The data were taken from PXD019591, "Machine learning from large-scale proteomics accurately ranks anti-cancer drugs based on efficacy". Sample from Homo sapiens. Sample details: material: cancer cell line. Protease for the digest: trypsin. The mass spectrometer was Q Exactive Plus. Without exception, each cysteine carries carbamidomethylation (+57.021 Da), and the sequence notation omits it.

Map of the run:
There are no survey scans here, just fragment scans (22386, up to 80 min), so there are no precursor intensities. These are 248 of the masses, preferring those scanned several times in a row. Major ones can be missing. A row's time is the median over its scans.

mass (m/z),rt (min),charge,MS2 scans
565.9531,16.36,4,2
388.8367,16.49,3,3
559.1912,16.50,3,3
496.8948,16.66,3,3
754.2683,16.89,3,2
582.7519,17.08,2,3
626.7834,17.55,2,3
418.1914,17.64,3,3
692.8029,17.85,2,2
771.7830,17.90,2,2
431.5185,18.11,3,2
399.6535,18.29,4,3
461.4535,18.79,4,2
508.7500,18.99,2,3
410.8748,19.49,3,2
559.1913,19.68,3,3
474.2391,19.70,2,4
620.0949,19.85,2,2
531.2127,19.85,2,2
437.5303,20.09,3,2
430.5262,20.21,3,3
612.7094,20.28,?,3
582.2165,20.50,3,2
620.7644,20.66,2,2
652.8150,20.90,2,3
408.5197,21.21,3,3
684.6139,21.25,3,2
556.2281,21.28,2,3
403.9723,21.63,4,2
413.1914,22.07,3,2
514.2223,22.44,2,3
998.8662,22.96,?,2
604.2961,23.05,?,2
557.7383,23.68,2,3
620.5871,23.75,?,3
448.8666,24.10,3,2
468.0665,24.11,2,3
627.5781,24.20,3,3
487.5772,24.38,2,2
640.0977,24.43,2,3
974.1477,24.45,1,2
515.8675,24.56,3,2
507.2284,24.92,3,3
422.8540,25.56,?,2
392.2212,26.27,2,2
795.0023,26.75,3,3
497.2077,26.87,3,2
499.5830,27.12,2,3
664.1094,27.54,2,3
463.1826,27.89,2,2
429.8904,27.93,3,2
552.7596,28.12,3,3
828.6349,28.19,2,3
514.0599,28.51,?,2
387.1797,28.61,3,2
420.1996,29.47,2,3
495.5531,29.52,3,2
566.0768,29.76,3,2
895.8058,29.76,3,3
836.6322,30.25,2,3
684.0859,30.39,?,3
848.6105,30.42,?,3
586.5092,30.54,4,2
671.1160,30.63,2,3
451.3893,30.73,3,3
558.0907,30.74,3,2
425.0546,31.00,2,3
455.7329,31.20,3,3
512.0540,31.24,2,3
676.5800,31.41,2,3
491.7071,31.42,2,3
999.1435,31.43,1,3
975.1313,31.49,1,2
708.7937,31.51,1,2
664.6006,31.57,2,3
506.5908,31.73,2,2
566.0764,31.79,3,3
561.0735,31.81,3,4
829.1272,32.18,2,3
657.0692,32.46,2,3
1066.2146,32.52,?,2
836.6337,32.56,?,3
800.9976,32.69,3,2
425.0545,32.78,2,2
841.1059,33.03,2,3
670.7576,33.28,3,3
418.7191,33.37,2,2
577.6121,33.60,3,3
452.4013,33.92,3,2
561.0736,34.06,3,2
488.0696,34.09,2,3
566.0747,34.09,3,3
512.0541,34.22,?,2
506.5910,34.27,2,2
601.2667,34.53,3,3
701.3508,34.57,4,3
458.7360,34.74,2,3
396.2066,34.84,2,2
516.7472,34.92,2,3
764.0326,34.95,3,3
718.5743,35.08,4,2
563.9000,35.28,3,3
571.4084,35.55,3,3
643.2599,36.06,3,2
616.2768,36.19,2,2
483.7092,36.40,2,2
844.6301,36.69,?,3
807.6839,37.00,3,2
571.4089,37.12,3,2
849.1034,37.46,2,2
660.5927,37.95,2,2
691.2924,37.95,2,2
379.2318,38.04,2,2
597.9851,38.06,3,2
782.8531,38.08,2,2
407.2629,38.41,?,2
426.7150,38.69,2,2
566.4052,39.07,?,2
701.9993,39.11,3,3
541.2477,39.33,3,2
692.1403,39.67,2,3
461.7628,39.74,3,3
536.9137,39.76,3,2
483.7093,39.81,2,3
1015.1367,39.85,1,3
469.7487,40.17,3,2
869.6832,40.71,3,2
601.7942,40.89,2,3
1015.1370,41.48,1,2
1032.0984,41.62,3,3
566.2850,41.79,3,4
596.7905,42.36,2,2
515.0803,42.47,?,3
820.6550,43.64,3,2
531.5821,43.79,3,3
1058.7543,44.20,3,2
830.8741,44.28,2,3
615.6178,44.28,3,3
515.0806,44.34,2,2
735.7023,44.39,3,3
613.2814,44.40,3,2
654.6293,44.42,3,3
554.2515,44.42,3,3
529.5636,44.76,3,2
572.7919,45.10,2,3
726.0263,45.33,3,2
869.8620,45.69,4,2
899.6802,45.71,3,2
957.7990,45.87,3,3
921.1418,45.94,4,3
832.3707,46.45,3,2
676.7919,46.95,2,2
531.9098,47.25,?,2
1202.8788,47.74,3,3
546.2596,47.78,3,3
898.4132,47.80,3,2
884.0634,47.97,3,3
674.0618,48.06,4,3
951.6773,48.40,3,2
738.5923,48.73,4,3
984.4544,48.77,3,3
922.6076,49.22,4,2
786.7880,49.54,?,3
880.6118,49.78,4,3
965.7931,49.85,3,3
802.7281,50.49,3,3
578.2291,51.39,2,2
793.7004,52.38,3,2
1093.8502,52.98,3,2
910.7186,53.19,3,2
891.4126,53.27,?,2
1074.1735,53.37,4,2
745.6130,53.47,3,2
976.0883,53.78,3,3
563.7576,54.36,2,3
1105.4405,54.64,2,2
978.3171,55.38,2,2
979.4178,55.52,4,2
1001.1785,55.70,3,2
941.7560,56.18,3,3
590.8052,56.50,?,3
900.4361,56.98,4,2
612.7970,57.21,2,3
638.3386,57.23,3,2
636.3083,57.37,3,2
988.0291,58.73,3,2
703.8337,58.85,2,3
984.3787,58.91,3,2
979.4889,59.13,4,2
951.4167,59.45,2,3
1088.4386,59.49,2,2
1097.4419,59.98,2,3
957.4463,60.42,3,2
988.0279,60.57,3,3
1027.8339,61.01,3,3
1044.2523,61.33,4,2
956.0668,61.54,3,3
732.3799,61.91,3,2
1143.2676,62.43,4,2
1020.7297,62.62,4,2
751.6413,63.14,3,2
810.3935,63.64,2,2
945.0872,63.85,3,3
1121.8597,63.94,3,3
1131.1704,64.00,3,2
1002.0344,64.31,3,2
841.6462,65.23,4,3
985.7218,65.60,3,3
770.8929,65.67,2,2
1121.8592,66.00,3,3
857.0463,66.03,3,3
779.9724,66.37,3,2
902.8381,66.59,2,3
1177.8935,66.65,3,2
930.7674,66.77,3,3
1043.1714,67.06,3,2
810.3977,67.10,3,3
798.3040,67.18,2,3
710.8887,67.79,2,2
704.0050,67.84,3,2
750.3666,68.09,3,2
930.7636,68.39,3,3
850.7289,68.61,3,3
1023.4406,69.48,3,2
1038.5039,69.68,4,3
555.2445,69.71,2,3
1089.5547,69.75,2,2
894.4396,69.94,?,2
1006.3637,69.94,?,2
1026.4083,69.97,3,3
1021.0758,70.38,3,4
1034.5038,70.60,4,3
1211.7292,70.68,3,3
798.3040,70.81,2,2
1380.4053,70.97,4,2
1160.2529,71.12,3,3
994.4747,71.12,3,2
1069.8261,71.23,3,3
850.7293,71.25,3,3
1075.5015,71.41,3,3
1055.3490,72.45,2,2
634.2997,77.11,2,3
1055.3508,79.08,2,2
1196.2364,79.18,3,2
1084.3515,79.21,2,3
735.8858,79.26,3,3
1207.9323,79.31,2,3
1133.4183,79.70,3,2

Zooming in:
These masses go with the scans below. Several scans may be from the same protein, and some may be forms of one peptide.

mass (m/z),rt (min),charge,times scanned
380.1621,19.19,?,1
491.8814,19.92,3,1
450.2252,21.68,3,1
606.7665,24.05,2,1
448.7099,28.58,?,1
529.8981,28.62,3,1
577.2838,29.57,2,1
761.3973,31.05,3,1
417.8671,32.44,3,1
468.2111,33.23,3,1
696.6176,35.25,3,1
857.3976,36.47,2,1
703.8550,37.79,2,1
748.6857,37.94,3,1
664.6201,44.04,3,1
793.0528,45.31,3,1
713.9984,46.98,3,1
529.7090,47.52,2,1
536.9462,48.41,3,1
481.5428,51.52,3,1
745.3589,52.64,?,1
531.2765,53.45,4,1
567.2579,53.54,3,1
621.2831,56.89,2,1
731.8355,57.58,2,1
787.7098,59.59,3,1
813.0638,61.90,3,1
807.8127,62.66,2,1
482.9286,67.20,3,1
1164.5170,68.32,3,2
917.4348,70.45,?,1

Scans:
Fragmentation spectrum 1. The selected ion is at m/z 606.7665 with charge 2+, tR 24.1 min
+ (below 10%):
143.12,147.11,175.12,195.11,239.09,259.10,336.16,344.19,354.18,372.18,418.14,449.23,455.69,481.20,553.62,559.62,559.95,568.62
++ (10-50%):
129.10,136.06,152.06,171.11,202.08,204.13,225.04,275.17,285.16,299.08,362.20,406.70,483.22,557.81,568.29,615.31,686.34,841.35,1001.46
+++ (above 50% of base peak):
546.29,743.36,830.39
Interpreted peaks:
546.29: y6
743.36: y9-H3PO4
830.39: y10-H3PO4
615.31: y7-H3PO4
686.34: y8-H3PO4
1001.46: y12-H3PO4
204.13: y2
171.11: b2
285.16: b3
841.35: y9
129.10: y1-H2O
362.20: y4
275.17: y3
202.08: NS internal
483.22: b6-NH3
372.18: b4
344.19: y4-H2O
147.11: y1
143.12: a2
354.18: b4-H2O
449.23: y5
259.10: GNS internal
455.69: y10-H2O²⁺
Sequences that fit:
  LGNSGAS(ph)PSSAGK | 99%

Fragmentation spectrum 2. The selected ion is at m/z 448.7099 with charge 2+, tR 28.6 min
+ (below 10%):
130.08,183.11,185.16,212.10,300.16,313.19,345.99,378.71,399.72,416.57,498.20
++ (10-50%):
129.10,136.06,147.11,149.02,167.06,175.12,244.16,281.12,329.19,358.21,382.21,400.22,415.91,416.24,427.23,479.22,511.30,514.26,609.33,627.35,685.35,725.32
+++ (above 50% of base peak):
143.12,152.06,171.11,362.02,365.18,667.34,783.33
Interpreted peaks:
143.12: a2
783.33: y7
171.11: b2
244.16: y2
685.35: y7-H3PO4
129.10: y1-H2O
400.22: y4-H3PO4
147.11: y1
130.08: y1-NH3
399.72: prec-H3PO4²⁺
313.19: y3-H3PO4
498.20: y4
300.16: b3
Sequences that fit:
  IGEVSS(ph)PK | 85%
  IGEVS(ph)SPK | 10%
These differ only in where the modification sits.

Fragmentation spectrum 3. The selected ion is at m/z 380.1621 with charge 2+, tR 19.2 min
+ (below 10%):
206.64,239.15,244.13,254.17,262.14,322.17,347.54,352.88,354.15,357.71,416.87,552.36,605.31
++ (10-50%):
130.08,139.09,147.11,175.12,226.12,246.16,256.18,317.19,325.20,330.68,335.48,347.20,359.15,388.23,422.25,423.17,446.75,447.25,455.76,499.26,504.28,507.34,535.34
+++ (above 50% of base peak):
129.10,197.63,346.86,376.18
Interpreted peaks:
175.12: y1
317.19: y3
388.23: y4
246.16: y2
Sequences that fit:
  FGS(ph)AAAR | 90%

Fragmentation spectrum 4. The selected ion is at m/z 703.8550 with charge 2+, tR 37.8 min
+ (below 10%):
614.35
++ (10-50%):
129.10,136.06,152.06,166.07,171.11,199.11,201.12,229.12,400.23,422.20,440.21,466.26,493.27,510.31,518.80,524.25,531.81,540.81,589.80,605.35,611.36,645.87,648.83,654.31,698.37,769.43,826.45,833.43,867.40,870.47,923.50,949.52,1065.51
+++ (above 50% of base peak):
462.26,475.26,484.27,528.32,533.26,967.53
Interpreted peaks:
533.26: y9²⁺
528.32: y4
967.53: y9-H3PO4
484.27: y9-H3PO4²⁺
229.12: b2
698.37: b7
1065.51: y9
870.47: y8-H3PO4
589.80: y10²⁺
540.81: y10-H3PO4²⁺
524.25: y9-H2O²⁺
769.43: y7-H3PO4
201.12: a2
867.40: y7
199.11: PT internal
129.10: y1-H2O
510.31: y4-H2O
171.11: PT-CO internal
611.36: y5-H3PO4
Sequences that fit:
  LDIPTGTT(ph)PQRK | 98%

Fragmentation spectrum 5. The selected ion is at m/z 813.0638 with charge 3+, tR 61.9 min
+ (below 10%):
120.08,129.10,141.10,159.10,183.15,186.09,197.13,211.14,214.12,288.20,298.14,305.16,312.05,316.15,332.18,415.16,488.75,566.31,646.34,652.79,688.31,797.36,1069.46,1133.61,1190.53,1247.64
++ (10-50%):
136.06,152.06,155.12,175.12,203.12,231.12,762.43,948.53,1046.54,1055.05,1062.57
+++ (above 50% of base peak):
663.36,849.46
Interpreted peaks:
849.46: y7
663.36: y5
1055.05: y19-H3PO4²⁺
1062.57: y9
203.12: a2
948.53: y8
762.43: y6
175.12: y1
231.12: b2
1046.54: y18²⁺
332.18: y5²⁺
646.34: y5-NH3
1133.61: y10
688.31: b12²⁺
1190.53: b10
797.36: b7-H3PO4
197.13: PV internal
566.31: y4
211.14: PL internal
652.79: b11²⁺
214.12: VN internal
1247.64: y11
415.16: b4-H3PO4
120.08: imm. F
183.15: PL-CO internal
305.16: y2-NH3
Sequences that fit:
  VMDS(ph)PERPVVNANVSVPLMFR | 99%

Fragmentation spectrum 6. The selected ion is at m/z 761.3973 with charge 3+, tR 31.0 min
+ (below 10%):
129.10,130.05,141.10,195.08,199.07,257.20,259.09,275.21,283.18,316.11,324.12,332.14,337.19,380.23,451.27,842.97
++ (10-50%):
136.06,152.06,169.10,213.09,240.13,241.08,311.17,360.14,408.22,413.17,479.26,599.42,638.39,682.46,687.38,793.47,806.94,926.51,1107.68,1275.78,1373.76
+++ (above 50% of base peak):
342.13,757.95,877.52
Interpreted peaks:
241.08: b2-H2O
129.10: y1-H2O
259.09: b2
257.20: y2-H2O
275.21: y2
380.23: y6²⁺
Sequences that fit:
  EELNNSLKATT(ph)QILEELKK via the M+1 peak | 20%
  EELNNSLKAT(ph)TQILEELKK via the M+1 peak | 15%
  EELNNS(ph)LKATTQILEELKK via the M+1 peak | 15%
  other | 50%
These differ only in where the modification sits.

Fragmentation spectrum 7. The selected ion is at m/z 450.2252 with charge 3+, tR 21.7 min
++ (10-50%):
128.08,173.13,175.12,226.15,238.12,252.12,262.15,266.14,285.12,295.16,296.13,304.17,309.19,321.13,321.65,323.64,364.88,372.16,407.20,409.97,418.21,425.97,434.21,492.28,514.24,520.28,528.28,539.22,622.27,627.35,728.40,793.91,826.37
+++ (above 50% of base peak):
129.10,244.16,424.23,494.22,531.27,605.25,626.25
Interpreted peaks:
244.16: y2
424.23: b4
626.25: y6
129.10: y1-H2O
528.28: y6-H3PO4
262.15: b5²⁺
728.40: y8-H3PO4
407.20: b4-NH3
304.17: b6-NH3²⁺
627.35: y7-H3PO4
296.13: SAH internal
826.37: y8
226.15: y2-H2O
539.22: y5
Sequences that fit:
  KSAHVTVSGGT(ph)PK | 98%

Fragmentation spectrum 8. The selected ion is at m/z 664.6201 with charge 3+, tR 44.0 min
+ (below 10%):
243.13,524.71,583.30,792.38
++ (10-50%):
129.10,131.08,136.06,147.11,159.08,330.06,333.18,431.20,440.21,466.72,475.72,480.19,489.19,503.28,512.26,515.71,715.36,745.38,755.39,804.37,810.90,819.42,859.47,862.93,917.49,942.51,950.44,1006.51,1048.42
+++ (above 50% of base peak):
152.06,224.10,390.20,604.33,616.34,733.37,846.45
Interpreted peaks:
733.37: y7
846.45: y8
604.33: y6
390.20: y4
503.28: y5
715.36: y7-H2O
131.08: a2
917.49: y9
159.08: b2
129.10: y1-H2O
147.11: y1
804.37: y15-H3PO4²⁺
333.18: y3
512.26: b5-H3PO4
489.19: b9-H3PO4²⁺
1048.42: b10-H3PO4
243.13: LE internal
524.71: b10-H3PO4²⁺
Sequences that fit:
  ASQS(ph)RPNS(ph)SALETLGGEK | 70%
  ASQS(ph)RPNSS(ph)ALETLGGEK | 25%
These differ only in where the modification sits.

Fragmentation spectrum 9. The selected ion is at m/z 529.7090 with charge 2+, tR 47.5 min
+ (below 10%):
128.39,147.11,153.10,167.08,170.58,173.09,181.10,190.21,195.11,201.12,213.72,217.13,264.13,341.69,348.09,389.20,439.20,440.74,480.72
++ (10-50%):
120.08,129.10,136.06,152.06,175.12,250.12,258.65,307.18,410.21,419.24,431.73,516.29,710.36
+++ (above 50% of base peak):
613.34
Interpreted peaks:
613.34: y5
516.29: y4
307.18: y5²⁺
419.24: y3
175.12: y1
120.08: imm. F
258.65: y4²⁺
480.72: prec-H3PO4²⁺
181.10: b2-H3PO4
348.09: b3-H3PO4
341.69: y6-H3PO4²⁺
439.20: y7²⁺
195.11: PP internal
Sequences that fit:
  T(ph)PS(ph)PPPFR | 99%

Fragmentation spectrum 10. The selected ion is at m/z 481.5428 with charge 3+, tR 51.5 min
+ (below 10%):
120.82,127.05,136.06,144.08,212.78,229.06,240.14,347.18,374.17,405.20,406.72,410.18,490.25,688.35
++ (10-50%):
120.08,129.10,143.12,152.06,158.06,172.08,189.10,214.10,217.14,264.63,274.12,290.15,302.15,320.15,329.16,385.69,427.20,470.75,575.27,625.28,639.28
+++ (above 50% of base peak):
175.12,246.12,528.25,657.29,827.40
Interpreted peaks:
657.29: y5
528.25: y4
827.40: y7
175.12: y1
120.08: imm. F
274.12: b3-H3PO4
427.20: y3
320.15: y5-H2O²⁺
639.28: y5-H2O
264.63: y4²⁺
290.15: y2
470.75: y8²⁺
575.27: b6-H3PO4
214.10: y3²⁺
385.69: y6²⁺
302.15: MLG internal
688.35: b7-H3PO4
405.20: y7-H2O²⁺
410.18: y3-NH3
127.05: b2-H3PO4
Sequences that fit:
  GS(ph)FMLGLETHDR | 99%

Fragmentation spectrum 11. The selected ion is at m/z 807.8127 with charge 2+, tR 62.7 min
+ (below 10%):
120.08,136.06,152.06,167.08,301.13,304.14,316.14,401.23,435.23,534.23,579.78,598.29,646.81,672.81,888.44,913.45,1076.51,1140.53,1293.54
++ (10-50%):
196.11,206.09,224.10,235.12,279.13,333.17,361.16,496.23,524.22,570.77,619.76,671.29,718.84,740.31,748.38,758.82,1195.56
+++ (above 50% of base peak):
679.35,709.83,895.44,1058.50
Interpreted peaks:
895.44: y7-H3PO4
1058.50: y8-H3PO4
679.35: y5
1195.56: y9-H3PO4
361.16: b4-H3PO4
524.22: b5-H3PO4
279.13: y2
224.10: b3-H3PO4
748.38: y6-H3PO4
235.12: PH internal
758.82: prec-H3PO4²⁺
619.76: b10-H3PO4²⁺
671.29: b6-H3PO4
401.23: PFR internal
598.29: y9-H3PO4²⁺
646.81: y10-H3PO4²⁺
1293.54: y9
435.23: y3
120.08: imm. F
301.13: HY internal
Sequences that fit:
  GS(ph)PHYFS(ph)PFRPY | 99%

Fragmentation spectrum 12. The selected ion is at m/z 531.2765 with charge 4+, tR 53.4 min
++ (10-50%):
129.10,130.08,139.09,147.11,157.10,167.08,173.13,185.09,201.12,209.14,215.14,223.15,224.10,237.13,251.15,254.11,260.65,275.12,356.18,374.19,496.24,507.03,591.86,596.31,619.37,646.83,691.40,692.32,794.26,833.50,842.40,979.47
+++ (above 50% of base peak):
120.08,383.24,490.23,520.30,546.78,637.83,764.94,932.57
Interpreted peaks:
490.23: b9-H3PO4²⁺
520.30: y4
120.08: imm. F
932.57: y8
764.94: y13²⁺
383.24: y3
546.78: b10-H3PO4²⁺
591.86: y10²⁺
833.50: y7
619.37: y5
129.10: y1-H2O
185.09: PS internal
275.12: HH internal
147.11: y1
254.11: b3-H3PO4
237.13: VH internal
691.40: y12²⁺
596.31: b11-H3PO4²⁺
374.19: VHH internal
157.10: PS-CO internal
842.40: b8-H3PO4
260.65: y4²⁺
223.15: HI-CO internal
646.83: b12-H3PO4²⁺
209.14: VH-CO internal
173.13: VT-CO internal
496.24: b5-H3PO4
130.08: y1-NH3
215.14: TI internal
167.08: b2-H3PO4
251.15: HI internal
201.12: VT internal
Sequences that fit:
  S(ph)PSELFAQHIVTIVHHVK | 75%
  SPS(ph)ELFAQHIVTIVHHVK | 25%
These differ only in where the modification sits.

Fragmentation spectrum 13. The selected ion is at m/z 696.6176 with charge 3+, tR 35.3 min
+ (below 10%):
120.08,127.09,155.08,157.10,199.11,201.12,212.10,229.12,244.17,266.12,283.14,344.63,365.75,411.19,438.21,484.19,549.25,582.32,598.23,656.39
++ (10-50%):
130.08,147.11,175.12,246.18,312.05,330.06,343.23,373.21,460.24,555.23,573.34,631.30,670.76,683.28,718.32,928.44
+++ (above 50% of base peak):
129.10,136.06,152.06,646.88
Interpreted peaks:
129.10: y1-H2O
147.11: y1
573.34: y5
718.32: y13-H3PO4²⁺
246.18: y2
130.08: y1-NH3
683.28: b6
555.23: b5
155.08: b2-CH4SO
484.19: b4
Sequences that fit:
  AM(ox)HQAQTMEGCSS(ph)PMVVK | 65%
  AM(ox)HQAQTMEGCS(ph)SPMVVK | 20%
  AM(ox)HQAQT(ph)MEGCSSPMVVK | 5%
These differ only in where the modification sits.

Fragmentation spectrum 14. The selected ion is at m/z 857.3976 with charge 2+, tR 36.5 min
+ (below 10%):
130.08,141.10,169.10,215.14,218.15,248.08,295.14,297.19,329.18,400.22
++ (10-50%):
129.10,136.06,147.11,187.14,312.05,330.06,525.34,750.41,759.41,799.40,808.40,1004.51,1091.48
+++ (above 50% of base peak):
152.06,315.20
Interpreted peaks:
315.20: y3
525.34: y5
808.40: prec-H3PO4²⁺
1004.51: y9
147.11: y1
129.10: y1-H2O
187.14: a2
1091.48: b10-H3PO4
215.14: b2
400.22: b4
329.18: b3
218.15: y2
169.10: PA internal
130.08: y1-NH3
297.19: y3-H2O
141.10: PA-CO internal
Sequences that fit:
  TLNAET(ph)PKSS(ph)PLPAK | 85%
  TLNAET(ph)PKS(ph)SPLPAK | 15%
These differ only in where the modification sits.

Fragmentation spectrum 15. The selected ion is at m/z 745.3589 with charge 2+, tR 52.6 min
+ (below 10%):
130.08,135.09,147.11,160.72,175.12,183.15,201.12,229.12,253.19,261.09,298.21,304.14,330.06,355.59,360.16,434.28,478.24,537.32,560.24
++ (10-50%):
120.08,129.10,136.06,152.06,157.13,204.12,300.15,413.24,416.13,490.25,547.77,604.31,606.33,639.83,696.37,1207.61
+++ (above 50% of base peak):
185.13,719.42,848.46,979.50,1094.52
Interpreted peaks:
979.50: y8-H3PO4
1094.52: y9-H3PO4
185.13: b2
719.42: y6-H3PO4
848.46: y7-H3PO4
157.13: a2
604.31: y10-H3PO4²⁺
1207.61: y10-H3PO4
490.25: y8-H3PO4²⁺
129.10: y1-H2O
696.37: prec-H3PO4²⁺
413.24: b4
639.83: y11-H3PO4²⁺
606.33: y5-H3PO4
300.15: ALD internal
547.77: y9-H3PO4²⁺
201.12: LD-CO internal
537.32: y4
229.12: LD internal
360.16: LDM internal
298.21: b3
261.09: ME internal
147.11: y1
Sequences that fit:
  LALDMEIS(ph)AYRK | 99%

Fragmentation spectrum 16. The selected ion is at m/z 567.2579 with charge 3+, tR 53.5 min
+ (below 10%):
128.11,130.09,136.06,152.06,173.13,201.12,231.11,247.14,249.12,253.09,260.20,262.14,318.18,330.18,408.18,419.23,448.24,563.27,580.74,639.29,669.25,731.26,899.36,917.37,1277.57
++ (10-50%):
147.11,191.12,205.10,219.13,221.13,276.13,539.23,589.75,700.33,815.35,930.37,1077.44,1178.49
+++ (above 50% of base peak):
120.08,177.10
Interpreted peaks:
120.08: imm. F
177.10: a2
205.10: b2
930.37: y8
1178.49: y10
589.75: y10²⁺
1077.44: y9
276.13: b3
539.23: y9²⁺
221.13: TF-CO internal
700.33: y6
815.35: y7
147.11: y1
262.14: y2
448.24: y4
639.29: y11²⁺
563.27: y5
130.09: y1-NH3
247.14: FV internal
201.12: VT internal
580.74: y10-H2O²⁺
173.13: VT-CO internal
1277.57: y11
231.11: TF-H2O internal
408.18: y7²⁺
253.09: DH internal
318.18: AFV internal
419.23: AFVT internal
249.12: TF internal
Sequences that fit:
  GFAFVTFDDHDSVDK | 99%

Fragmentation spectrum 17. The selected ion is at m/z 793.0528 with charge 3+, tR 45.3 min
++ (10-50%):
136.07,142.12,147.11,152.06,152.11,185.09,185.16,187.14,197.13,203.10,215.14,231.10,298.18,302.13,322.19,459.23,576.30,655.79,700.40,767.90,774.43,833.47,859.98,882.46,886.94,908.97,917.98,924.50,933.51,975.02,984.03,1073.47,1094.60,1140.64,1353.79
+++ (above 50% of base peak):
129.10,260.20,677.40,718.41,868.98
Interpreted peaks:
677.40: y12-H3PO4²⁺
718.41: y6
260.20: y2
129.10: y1-H2O
1353.79: y12-H3PO4
700.40: y6-H2O
187.14: a2
231.10: TE internal
917.98: y16-H3PO4²⁺
147.11: y1
197.13: b2-H2O
215.14: b2
767.90: y13-H3PO4²⁺
882.46: y15-H3PO4²⁺
185.09: TT-H2O internal
298.18: b3-H2O
203.10: TT internal
302.13: TEA internal
459.23: PVFD internal
Sequences that fit:
  LTTEATQT(ph)PVS(ph)NKKPVFDLK | 85%
  other | 15%

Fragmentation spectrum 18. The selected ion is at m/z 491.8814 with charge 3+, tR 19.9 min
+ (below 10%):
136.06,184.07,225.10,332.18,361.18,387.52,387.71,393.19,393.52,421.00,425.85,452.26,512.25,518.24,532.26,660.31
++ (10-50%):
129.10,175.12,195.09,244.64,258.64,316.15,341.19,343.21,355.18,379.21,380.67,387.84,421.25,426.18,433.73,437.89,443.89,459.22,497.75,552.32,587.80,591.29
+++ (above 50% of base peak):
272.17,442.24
Interpreted peaks:
272.17: y2
175.12: y1
316.15: b6²⁺
379.21: b4
258.64: b5²⁺
380.67: b7²⁺
195.09: b2
341.19: y3-H3PO4
591.29: y10-H3PO4²⁺
459.22: prec-H3PO4³⁺
518.24: b9²⁺
Sequences that fit:
  HGLAHDEM(ox)KS(ph)PR | 99%

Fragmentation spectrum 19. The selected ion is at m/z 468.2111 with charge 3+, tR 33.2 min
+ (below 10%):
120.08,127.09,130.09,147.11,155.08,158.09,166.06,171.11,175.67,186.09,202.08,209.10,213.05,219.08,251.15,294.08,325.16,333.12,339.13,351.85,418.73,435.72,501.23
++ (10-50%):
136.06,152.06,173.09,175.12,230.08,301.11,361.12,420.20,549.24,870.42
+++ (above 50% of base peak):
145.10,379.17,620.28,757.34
Interpreted peaks:
757.34: y6
145.10: a2
620.28: y5
379.17: y6²⁺
870.42: y7
230.08: ND internal
361.12: NDM internal
549.24: y4
173.09: b2
175.12: y1
420.20: y3
301.11: AND internal
501.23: y8²⁺
251.15: IH internal
209.10: HA internal
435.72: y7²⁺
158.09: y1-NH3
202.08: ND-CO internal
155.08: b2-H2O
186.09: AN internal
Sequences that fit:
  TANDMIHAENMR | 99%

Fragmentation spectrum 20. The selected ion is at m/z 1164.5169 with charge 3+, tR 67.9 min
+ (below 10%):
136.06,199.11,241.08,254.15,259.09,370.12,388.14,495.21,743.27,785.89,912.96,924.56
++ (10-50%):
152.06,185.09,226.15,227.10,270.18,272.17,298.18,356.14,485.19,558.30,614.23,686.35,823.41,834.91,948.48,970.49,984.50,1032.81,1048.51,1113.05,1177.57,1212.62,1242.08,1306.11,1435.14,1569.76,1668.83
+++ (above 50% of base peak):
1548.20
Interpreted peaks:
823.41: y7
1569.76: y13
356.14: PEE internal
970.49: y8
1668.83: y14
1242.08: y22²⁺
227.10: PE internal
185.09: b2-H3PO4
298.18: b3-H3PO4
686.35: y6
485.19: PEEE internal
948.48: y17²⁺
1177.57: y21²⁺
1048.51: y19²⁺
1212.62: y10
272.17: y2
1113.05: y20²⁺
558.30: y5
834.91: y14²⁺
614.23: PEEEE internal
743.27: PEEEEE internal
199.11: TP internal
912.96: y16²⁺
259.09: EE internal
388.14: EEE internal
241.08: EE-H2O internal
370.12: EEE-H2O internal
Sequences that fit:
  TT(ph)IPEEEEEEEEAAGVVVEEELFHQQGTPR | 60%
  T(ph)TIPEEEEEEEEAAGVVVEEELFHQQGTPR | 35%
These differ only in where the modification sits.

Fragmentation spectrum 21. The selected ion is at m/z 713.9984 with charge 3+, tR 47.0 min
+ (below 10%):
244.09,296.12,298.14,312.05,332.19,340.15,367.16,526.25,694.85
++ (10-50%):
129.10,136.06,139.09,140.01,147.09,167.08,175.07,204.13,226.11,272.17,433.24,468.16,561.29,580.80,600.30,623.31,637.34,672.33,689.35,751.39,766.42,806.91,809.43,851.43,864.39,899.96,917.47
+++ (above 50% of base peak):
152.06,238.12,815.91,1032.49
Interpreted peaks:
815.91: y14²⁺
1032.49: y9
129.10: y1-H2O
637.34: y11²⁺
899.96: y16²⁺
806.91: y14-H2O²⁺
433.24: y4
175.07: b2
751.39: y13²⁺
851.43: y15²⁺
204.13: y2
917.47: y8
561.29: y5
689.35: y6
672.33: y6-NH3
580.80: y10²⁺
694.85: y12²⁺
526.25: PAELD internal
244.09: b3-H3PO4
298.14: PAE internal
332.19: y3
Sequences that fit:
  SSS(ph)PAELDLKDDLQQTQGK | 90%
  S(ph)SSPAELDLKDDLQQTQGK | 5%
These differ only in where the modification sits.

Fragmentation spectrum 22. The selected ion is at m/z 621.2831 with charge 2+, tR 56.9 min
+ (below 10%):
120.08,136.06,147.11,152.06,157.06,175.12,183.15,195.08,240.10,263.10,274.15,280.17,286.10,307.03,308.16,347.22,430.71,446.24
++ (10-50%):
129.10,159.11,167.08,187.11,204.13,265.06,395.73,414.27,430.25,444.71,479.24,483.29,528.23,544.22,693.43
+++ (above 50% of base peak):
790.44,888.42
Interpreted peaks: nothing assigned
Sequences that fit: unknown

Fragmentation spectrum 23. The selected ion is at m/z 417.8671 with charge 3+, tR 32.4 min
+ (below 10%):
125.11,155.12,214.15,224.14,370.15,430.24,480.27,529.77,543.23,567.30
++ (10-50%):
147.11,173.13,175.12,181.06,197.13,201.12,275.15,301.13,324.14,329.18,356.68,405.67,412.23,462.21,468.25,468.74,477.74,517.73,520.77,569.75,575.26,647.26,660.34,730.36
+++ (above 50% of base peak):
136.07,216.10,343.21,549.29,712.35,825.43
Interpreted peaks:
549.29: y5-H3PO4
343.21: y3
216.10: SQ internal
712.35: y6-H3PO4
825.43: y7-H3PO4
412.23: y4-H3PO4
324.14: y5²⁺
175.12: y1
275.15: y5-H3PO4²⁺
329.18: b3
520.77: y9-H3PO4²⁺
173.13: a2
405.67: y6²⁺
356.68: y6-H3PO4²⁺
201.12: b2
462.21: y7²⁺
517.73: y8-NH3²⁺
647.26: y5
301.13: YH internal
569.75: y9²⁺
Sequences that fit:
  LSQLYHS(ph)PAR | 99%

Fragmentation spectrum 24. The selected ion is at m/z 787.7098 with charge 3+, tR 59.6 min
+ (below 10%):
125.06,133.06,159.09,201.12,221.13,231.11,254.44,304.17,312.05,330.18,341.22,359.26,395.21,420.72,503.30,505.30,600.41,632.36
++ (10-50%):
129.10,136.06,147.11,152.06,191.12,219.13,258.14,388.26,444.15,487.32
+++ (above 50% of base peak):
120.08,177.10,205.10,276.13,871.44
Relative to scan 16, the neutral mass is about 661.36 Da heavier. Shared peaks include scan 16's b2, b3 and y1.
Interpreted peaks:
120.08: imm. F
177.10: a2
205.10: b2
276.13: b3
871.44: y15-H3PO4²⁺
258.14: y2-NH3
129.10: y1-H2O
388.26: y3
487.32: y4
147.11: y1
632.36: y11-H3PO4²⁺
600.41: y5
201.12: VT internal
341.22: VIQ internal
Sequences that fit:
  GFAFVTFDDHDS(ph)VDKIVIQK | 80%
  GFAFVT(ph)FDDHDSVDKIVIQK | 5%
These differ only in where the modification sits.

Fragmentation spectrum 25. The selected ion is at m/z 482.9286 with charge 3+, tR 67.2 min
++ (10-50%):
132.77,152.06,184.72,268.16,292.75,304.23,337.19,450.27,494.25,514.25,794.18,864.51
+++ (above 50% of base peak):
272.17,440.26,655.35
Interpreted peaks:
655.35: y6-H3PO4
272.17: y2
440.26: y4-H3PO4
268.16: LPG internal
450.27: prec-H3PO4³⁺
Sequences that fit:
  LSLPGLLSQVS(ph)PR | 90%

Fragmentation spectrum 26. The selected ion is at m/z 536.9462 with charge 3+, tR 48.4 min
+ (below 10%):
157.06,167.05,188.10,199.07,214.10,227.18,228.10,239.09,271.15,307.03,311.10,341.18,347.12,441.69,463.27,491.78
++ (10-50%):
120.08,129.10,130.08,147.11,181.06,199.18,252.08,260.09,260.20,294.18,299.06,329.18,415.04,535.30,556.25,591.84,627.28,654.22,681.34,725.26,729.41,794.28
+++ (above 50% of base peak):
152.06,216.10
Interpreted peaks:
129.10: y1-H2O
147.11: y1
627.28: y5
130.08: y1-NH3
260.20: y2
463.27: b9²⁺
491.78: b10²⁺
214.10: y3²⁺
Sequences that fit:
  KLASSILPN(deam)GAES(ph)LK | 20%
  MLKDGQERPT(ph)ILK | 5%
  other | 75%

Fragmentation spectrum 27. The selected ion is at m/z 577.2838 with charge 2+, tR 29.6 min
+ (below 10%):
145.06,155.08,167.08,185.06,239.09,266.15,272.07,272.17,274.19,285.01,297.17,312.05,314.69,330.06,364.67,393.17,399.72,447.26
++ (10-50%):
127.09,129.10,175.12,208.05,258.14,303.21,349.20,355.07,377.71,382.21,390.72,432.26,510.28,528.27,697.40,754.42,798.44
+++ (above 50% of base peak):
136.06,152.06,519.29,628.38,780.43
Interpreted peaks:
628.38: y5
697.40: y6-H3PO4
175.12: y1
798.44: y7-H3PO4
303.21: y2
349.20: y6-H3PO4²⁺
258.14: b3
432.26: y3
399.72: y7-H3PO4²⁺
314.69: y5²⁺
145.06: b2
Sequences that fit:
  SGITS(ph)PVEKR | 99%

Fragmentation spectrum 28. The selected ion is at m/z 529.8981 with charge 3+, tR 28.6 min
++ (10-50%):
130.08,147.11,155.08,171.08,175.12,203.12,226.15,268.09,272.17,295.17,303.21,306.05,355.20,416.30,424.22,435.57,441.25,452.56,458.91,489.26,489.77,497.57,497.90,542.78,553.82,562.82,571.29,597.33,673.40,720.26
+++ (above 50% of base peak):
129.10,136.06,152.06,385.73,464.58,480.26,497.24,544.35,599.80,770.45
Interpreted peaks:
385.73: y6²⁺
544.35: y4
129.10: y1-H2O
770.45: y6
497.24: prec-H3PO4³⁺
562.82: y9²⁺
720.26: b6-H3PO4
147.11: y1
441.25: y7-H2O²⁺
355.20: PKE internal
130.08: y1-NH3
303.21: y2
416.30: y3
673.40: y5
Sequences that fit:
  S(ph)ES(ph)PKEPEQLRK | 99%

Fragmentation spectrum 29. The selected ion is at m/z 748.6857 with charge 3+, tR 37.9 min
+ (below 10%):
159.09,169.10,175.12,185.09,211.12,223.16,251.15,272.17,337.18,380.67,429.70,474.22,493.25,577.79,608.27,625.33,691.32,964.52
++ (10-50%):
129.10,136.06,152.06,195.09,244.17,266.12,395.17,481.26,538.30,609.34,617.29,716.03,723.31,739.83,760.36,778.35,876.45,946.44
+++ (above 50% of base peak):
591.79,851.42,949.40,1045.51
Interpreted peaks:
1045.51: b11
591.79: b12²⁺
851.42: y8-H3PO4
949.40: y8
946.44: b10
395.17: b4
778.35: b8
244.17: y2
195.09: b2
876.45: y17-H3PO4²⁺
723.31: y6
716.03: prec-H3PO4³⁺
538.30: y5-H3PO4
129.10: y1-H2O
266.12: b3
964.52: y9-H3PO4
691.32: b7
251.15: HL internal
625.33: y6-H3PO4
380.67: b8-H2O²⁺
223.16: HL-CO internal
169.10: PA internal
185.09: SP internal
Sequences that fit:
  HGAEPQASPAVHLPESPQS(ph)PK | 95%
  HGAEPQASPAVHLPES(ph)PQSPK | 5%
These differ only in where the modification sits.

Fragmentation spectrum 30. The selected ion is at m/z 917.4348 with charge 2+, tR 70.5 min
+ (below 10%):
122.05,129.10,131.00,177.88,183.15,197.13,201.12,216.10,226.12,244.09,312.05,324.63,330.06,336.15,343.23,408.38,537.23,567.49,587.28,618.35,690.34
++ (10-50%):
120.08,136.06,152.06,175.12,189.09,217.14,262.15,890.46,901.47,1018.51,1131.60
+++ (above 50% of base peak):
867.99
Interpreted peaks:
262.15: y2
120.08: imm. F
1018.51: y9
1131.60: y10
890.46: y8
175.12: y1
690.34: y6
244.09: b3-H3PO4
336.15: SFT internal
Sequences that fit:
  S(ph)SSFTLLQSLAIEDSR | 45%
  SSSFT(ph)LLQSLAIEDSR | 20%
  SSS(ph)FTLLQSLAIEDSR | 15%
  SS(ph)SFTLLQSLAIEDSR | 10%
These differ only in where the modification sits.

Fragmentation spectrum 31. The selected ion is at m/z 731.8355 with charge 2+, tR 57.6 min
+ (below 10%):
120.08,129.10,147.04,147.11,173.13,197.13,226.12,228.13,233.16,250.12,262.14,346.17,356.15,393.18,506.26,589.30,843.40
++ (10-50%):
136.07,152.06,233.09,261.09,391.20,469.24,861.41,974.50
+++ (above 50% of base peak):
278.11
Interpreted peaks:
278.11: b2
136.07: imm. Y
861.41: y8-H3PO4
974.50: y9-H3PO4
391.20: b3
261.09: b2-NH3
393.18: y3
589.30: y5-H3PO4
250.12: a2
129.10: y1-H2O
262.14: y2
506.26: y4
147.11: y1
228.13: NI internal
Sequences that fit:
  YNILGTNT(ph)IMDK | 70%
  YNILGT(ph)NTIMDK | 25%
These differ only in where the modification sits.

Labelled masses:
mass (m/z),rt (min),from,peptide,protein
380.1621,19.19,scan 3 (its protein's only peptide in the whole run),FGS(ph)AAAR,GRM2 (rests on one peptide)
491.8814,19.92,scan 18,HGLAHDEM(ox)KS(ph)PR,THRAP3
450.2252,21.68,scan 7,KSAHVTVSGGT(ph)PK,NUSAP1
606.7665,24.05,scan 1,LGNSGAS(ph)PSSAGK,MGA
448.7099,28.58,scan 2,IGEVSS(ph)PK (site uncertain),RFC1
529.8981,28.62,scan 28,S(ph)ES(ph)PKEPEQLRK,HNRNPA1 (or a close relative)
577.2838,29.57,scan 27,SGITS(ph)PVEKR,KMT2D
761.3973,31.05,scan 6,EELNNSLKATT(ph)QILEELKK via the M+1 peak (only a guess),"CENPF, if the peptide is right"
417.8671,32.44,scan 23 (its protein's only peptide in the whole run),LSQLYHS(ph)PAR,ELAVL1 (rests on one peptide)
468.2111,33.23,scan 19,TANDMIHAENMR,MSN
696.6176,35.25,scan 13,AM(ox)HQAQTMEGCSS(ph)PMVVK (site uncertain),CELF1 (or a close relative)
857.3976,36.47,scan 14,TLNAET(ph)PKSS(ph)PLPAK (site uncertain),MEPCE
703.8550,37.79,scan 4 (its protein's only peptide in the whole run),LDIPTGTT(ph)PQRK,KIF11 (rests on one peptide)
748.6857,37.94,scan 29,HGAEPQASPAVHLPESPQS(ph)PK (site uncertain),ARID5A
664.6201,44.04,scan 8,ASQS(ph)RPNS(ph)SALETLGGEK (site uncertain),STK10
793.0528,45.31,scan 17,LTTEATQT(ph)PVS(ph)NKKPVFDLK,NUSAP1
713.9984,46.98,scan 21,SSS(ph)PAELDLKDDLQQTQGK (site uncertain),RALGAPA2
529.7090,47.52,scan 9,T(ph)PS(ph)PPPFR,RSRC2
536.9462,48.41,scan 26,KLASSILPN(deam)GAES(ph)LK (only a guess),"TIMELESS, if the peptide is right"
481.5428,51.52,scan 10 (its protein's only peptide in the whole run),GS(ph)FMLGLETHDR,COPS5 (rests on one peptide)
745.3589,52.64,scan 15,LALDMEIS(ph)AYRK,LMNB1
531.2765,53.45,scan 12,S(ph)PSELFAQHIVTIVHHVK (site uncertain),THRAP3
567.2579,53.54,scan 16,GFAFVTFDDHDSVDK,HNRNPA1 (or a close relative)
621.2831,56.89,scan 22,unassigned,-
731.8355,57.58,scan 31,YNILGTNT(ph)IMDK (site uncertain),HNRNPU
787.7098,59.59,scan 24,GFAFVTFDDHDS(ph)VDKIVIQK (site uncertain),HNRNPA1 (or a close relative)
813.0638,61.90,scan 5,VMDS(ph)PERPVVNANVSVPLMFR,SPICE1
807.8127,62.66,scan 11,GS(ph)PHYFS(ph)PFRPY,SRSF9
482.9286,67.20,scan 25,LSLPGLLSQVS(ph)PR,ALS2
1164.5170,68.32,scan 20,TT(ph)IPEEEEEEEEAAGVVVEEELFHQQGTPR (site uncertain),LMNB1
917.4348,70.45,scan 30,S(ph)SSFTLLQSLAIEDSR (site uncertain),HECTD4

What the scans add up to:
- Scans 7 and 17: 2 peptides of Nucleolar and spindle-associated protein 1 (NUSAP1, Q9BXS6). These scans cover residues 304-316 and 342-361 of its 441 residues.
- Scans 12 and 18: 2 peptides of Thyroid hormone receptor-associated protein 3 (THRAP3, Q9Y2W1). These scans cover residues 622-639 and 689-700 of its 955 residues.
- Scans 15 and 20: 2 peptides of Lamin-B1 (LMNB1, P20700). These scans cover residues 368-379 and 548-577 of its 586 residues.
- Scans 16, 24 and 28: 3 peptides of Heterogeneous nuclear ribonucleoprotein A1 (HNRNPA1, P09651). These scans cover residues 4-15 and 147-166 of its 372 residues. Each could also come from a close relative.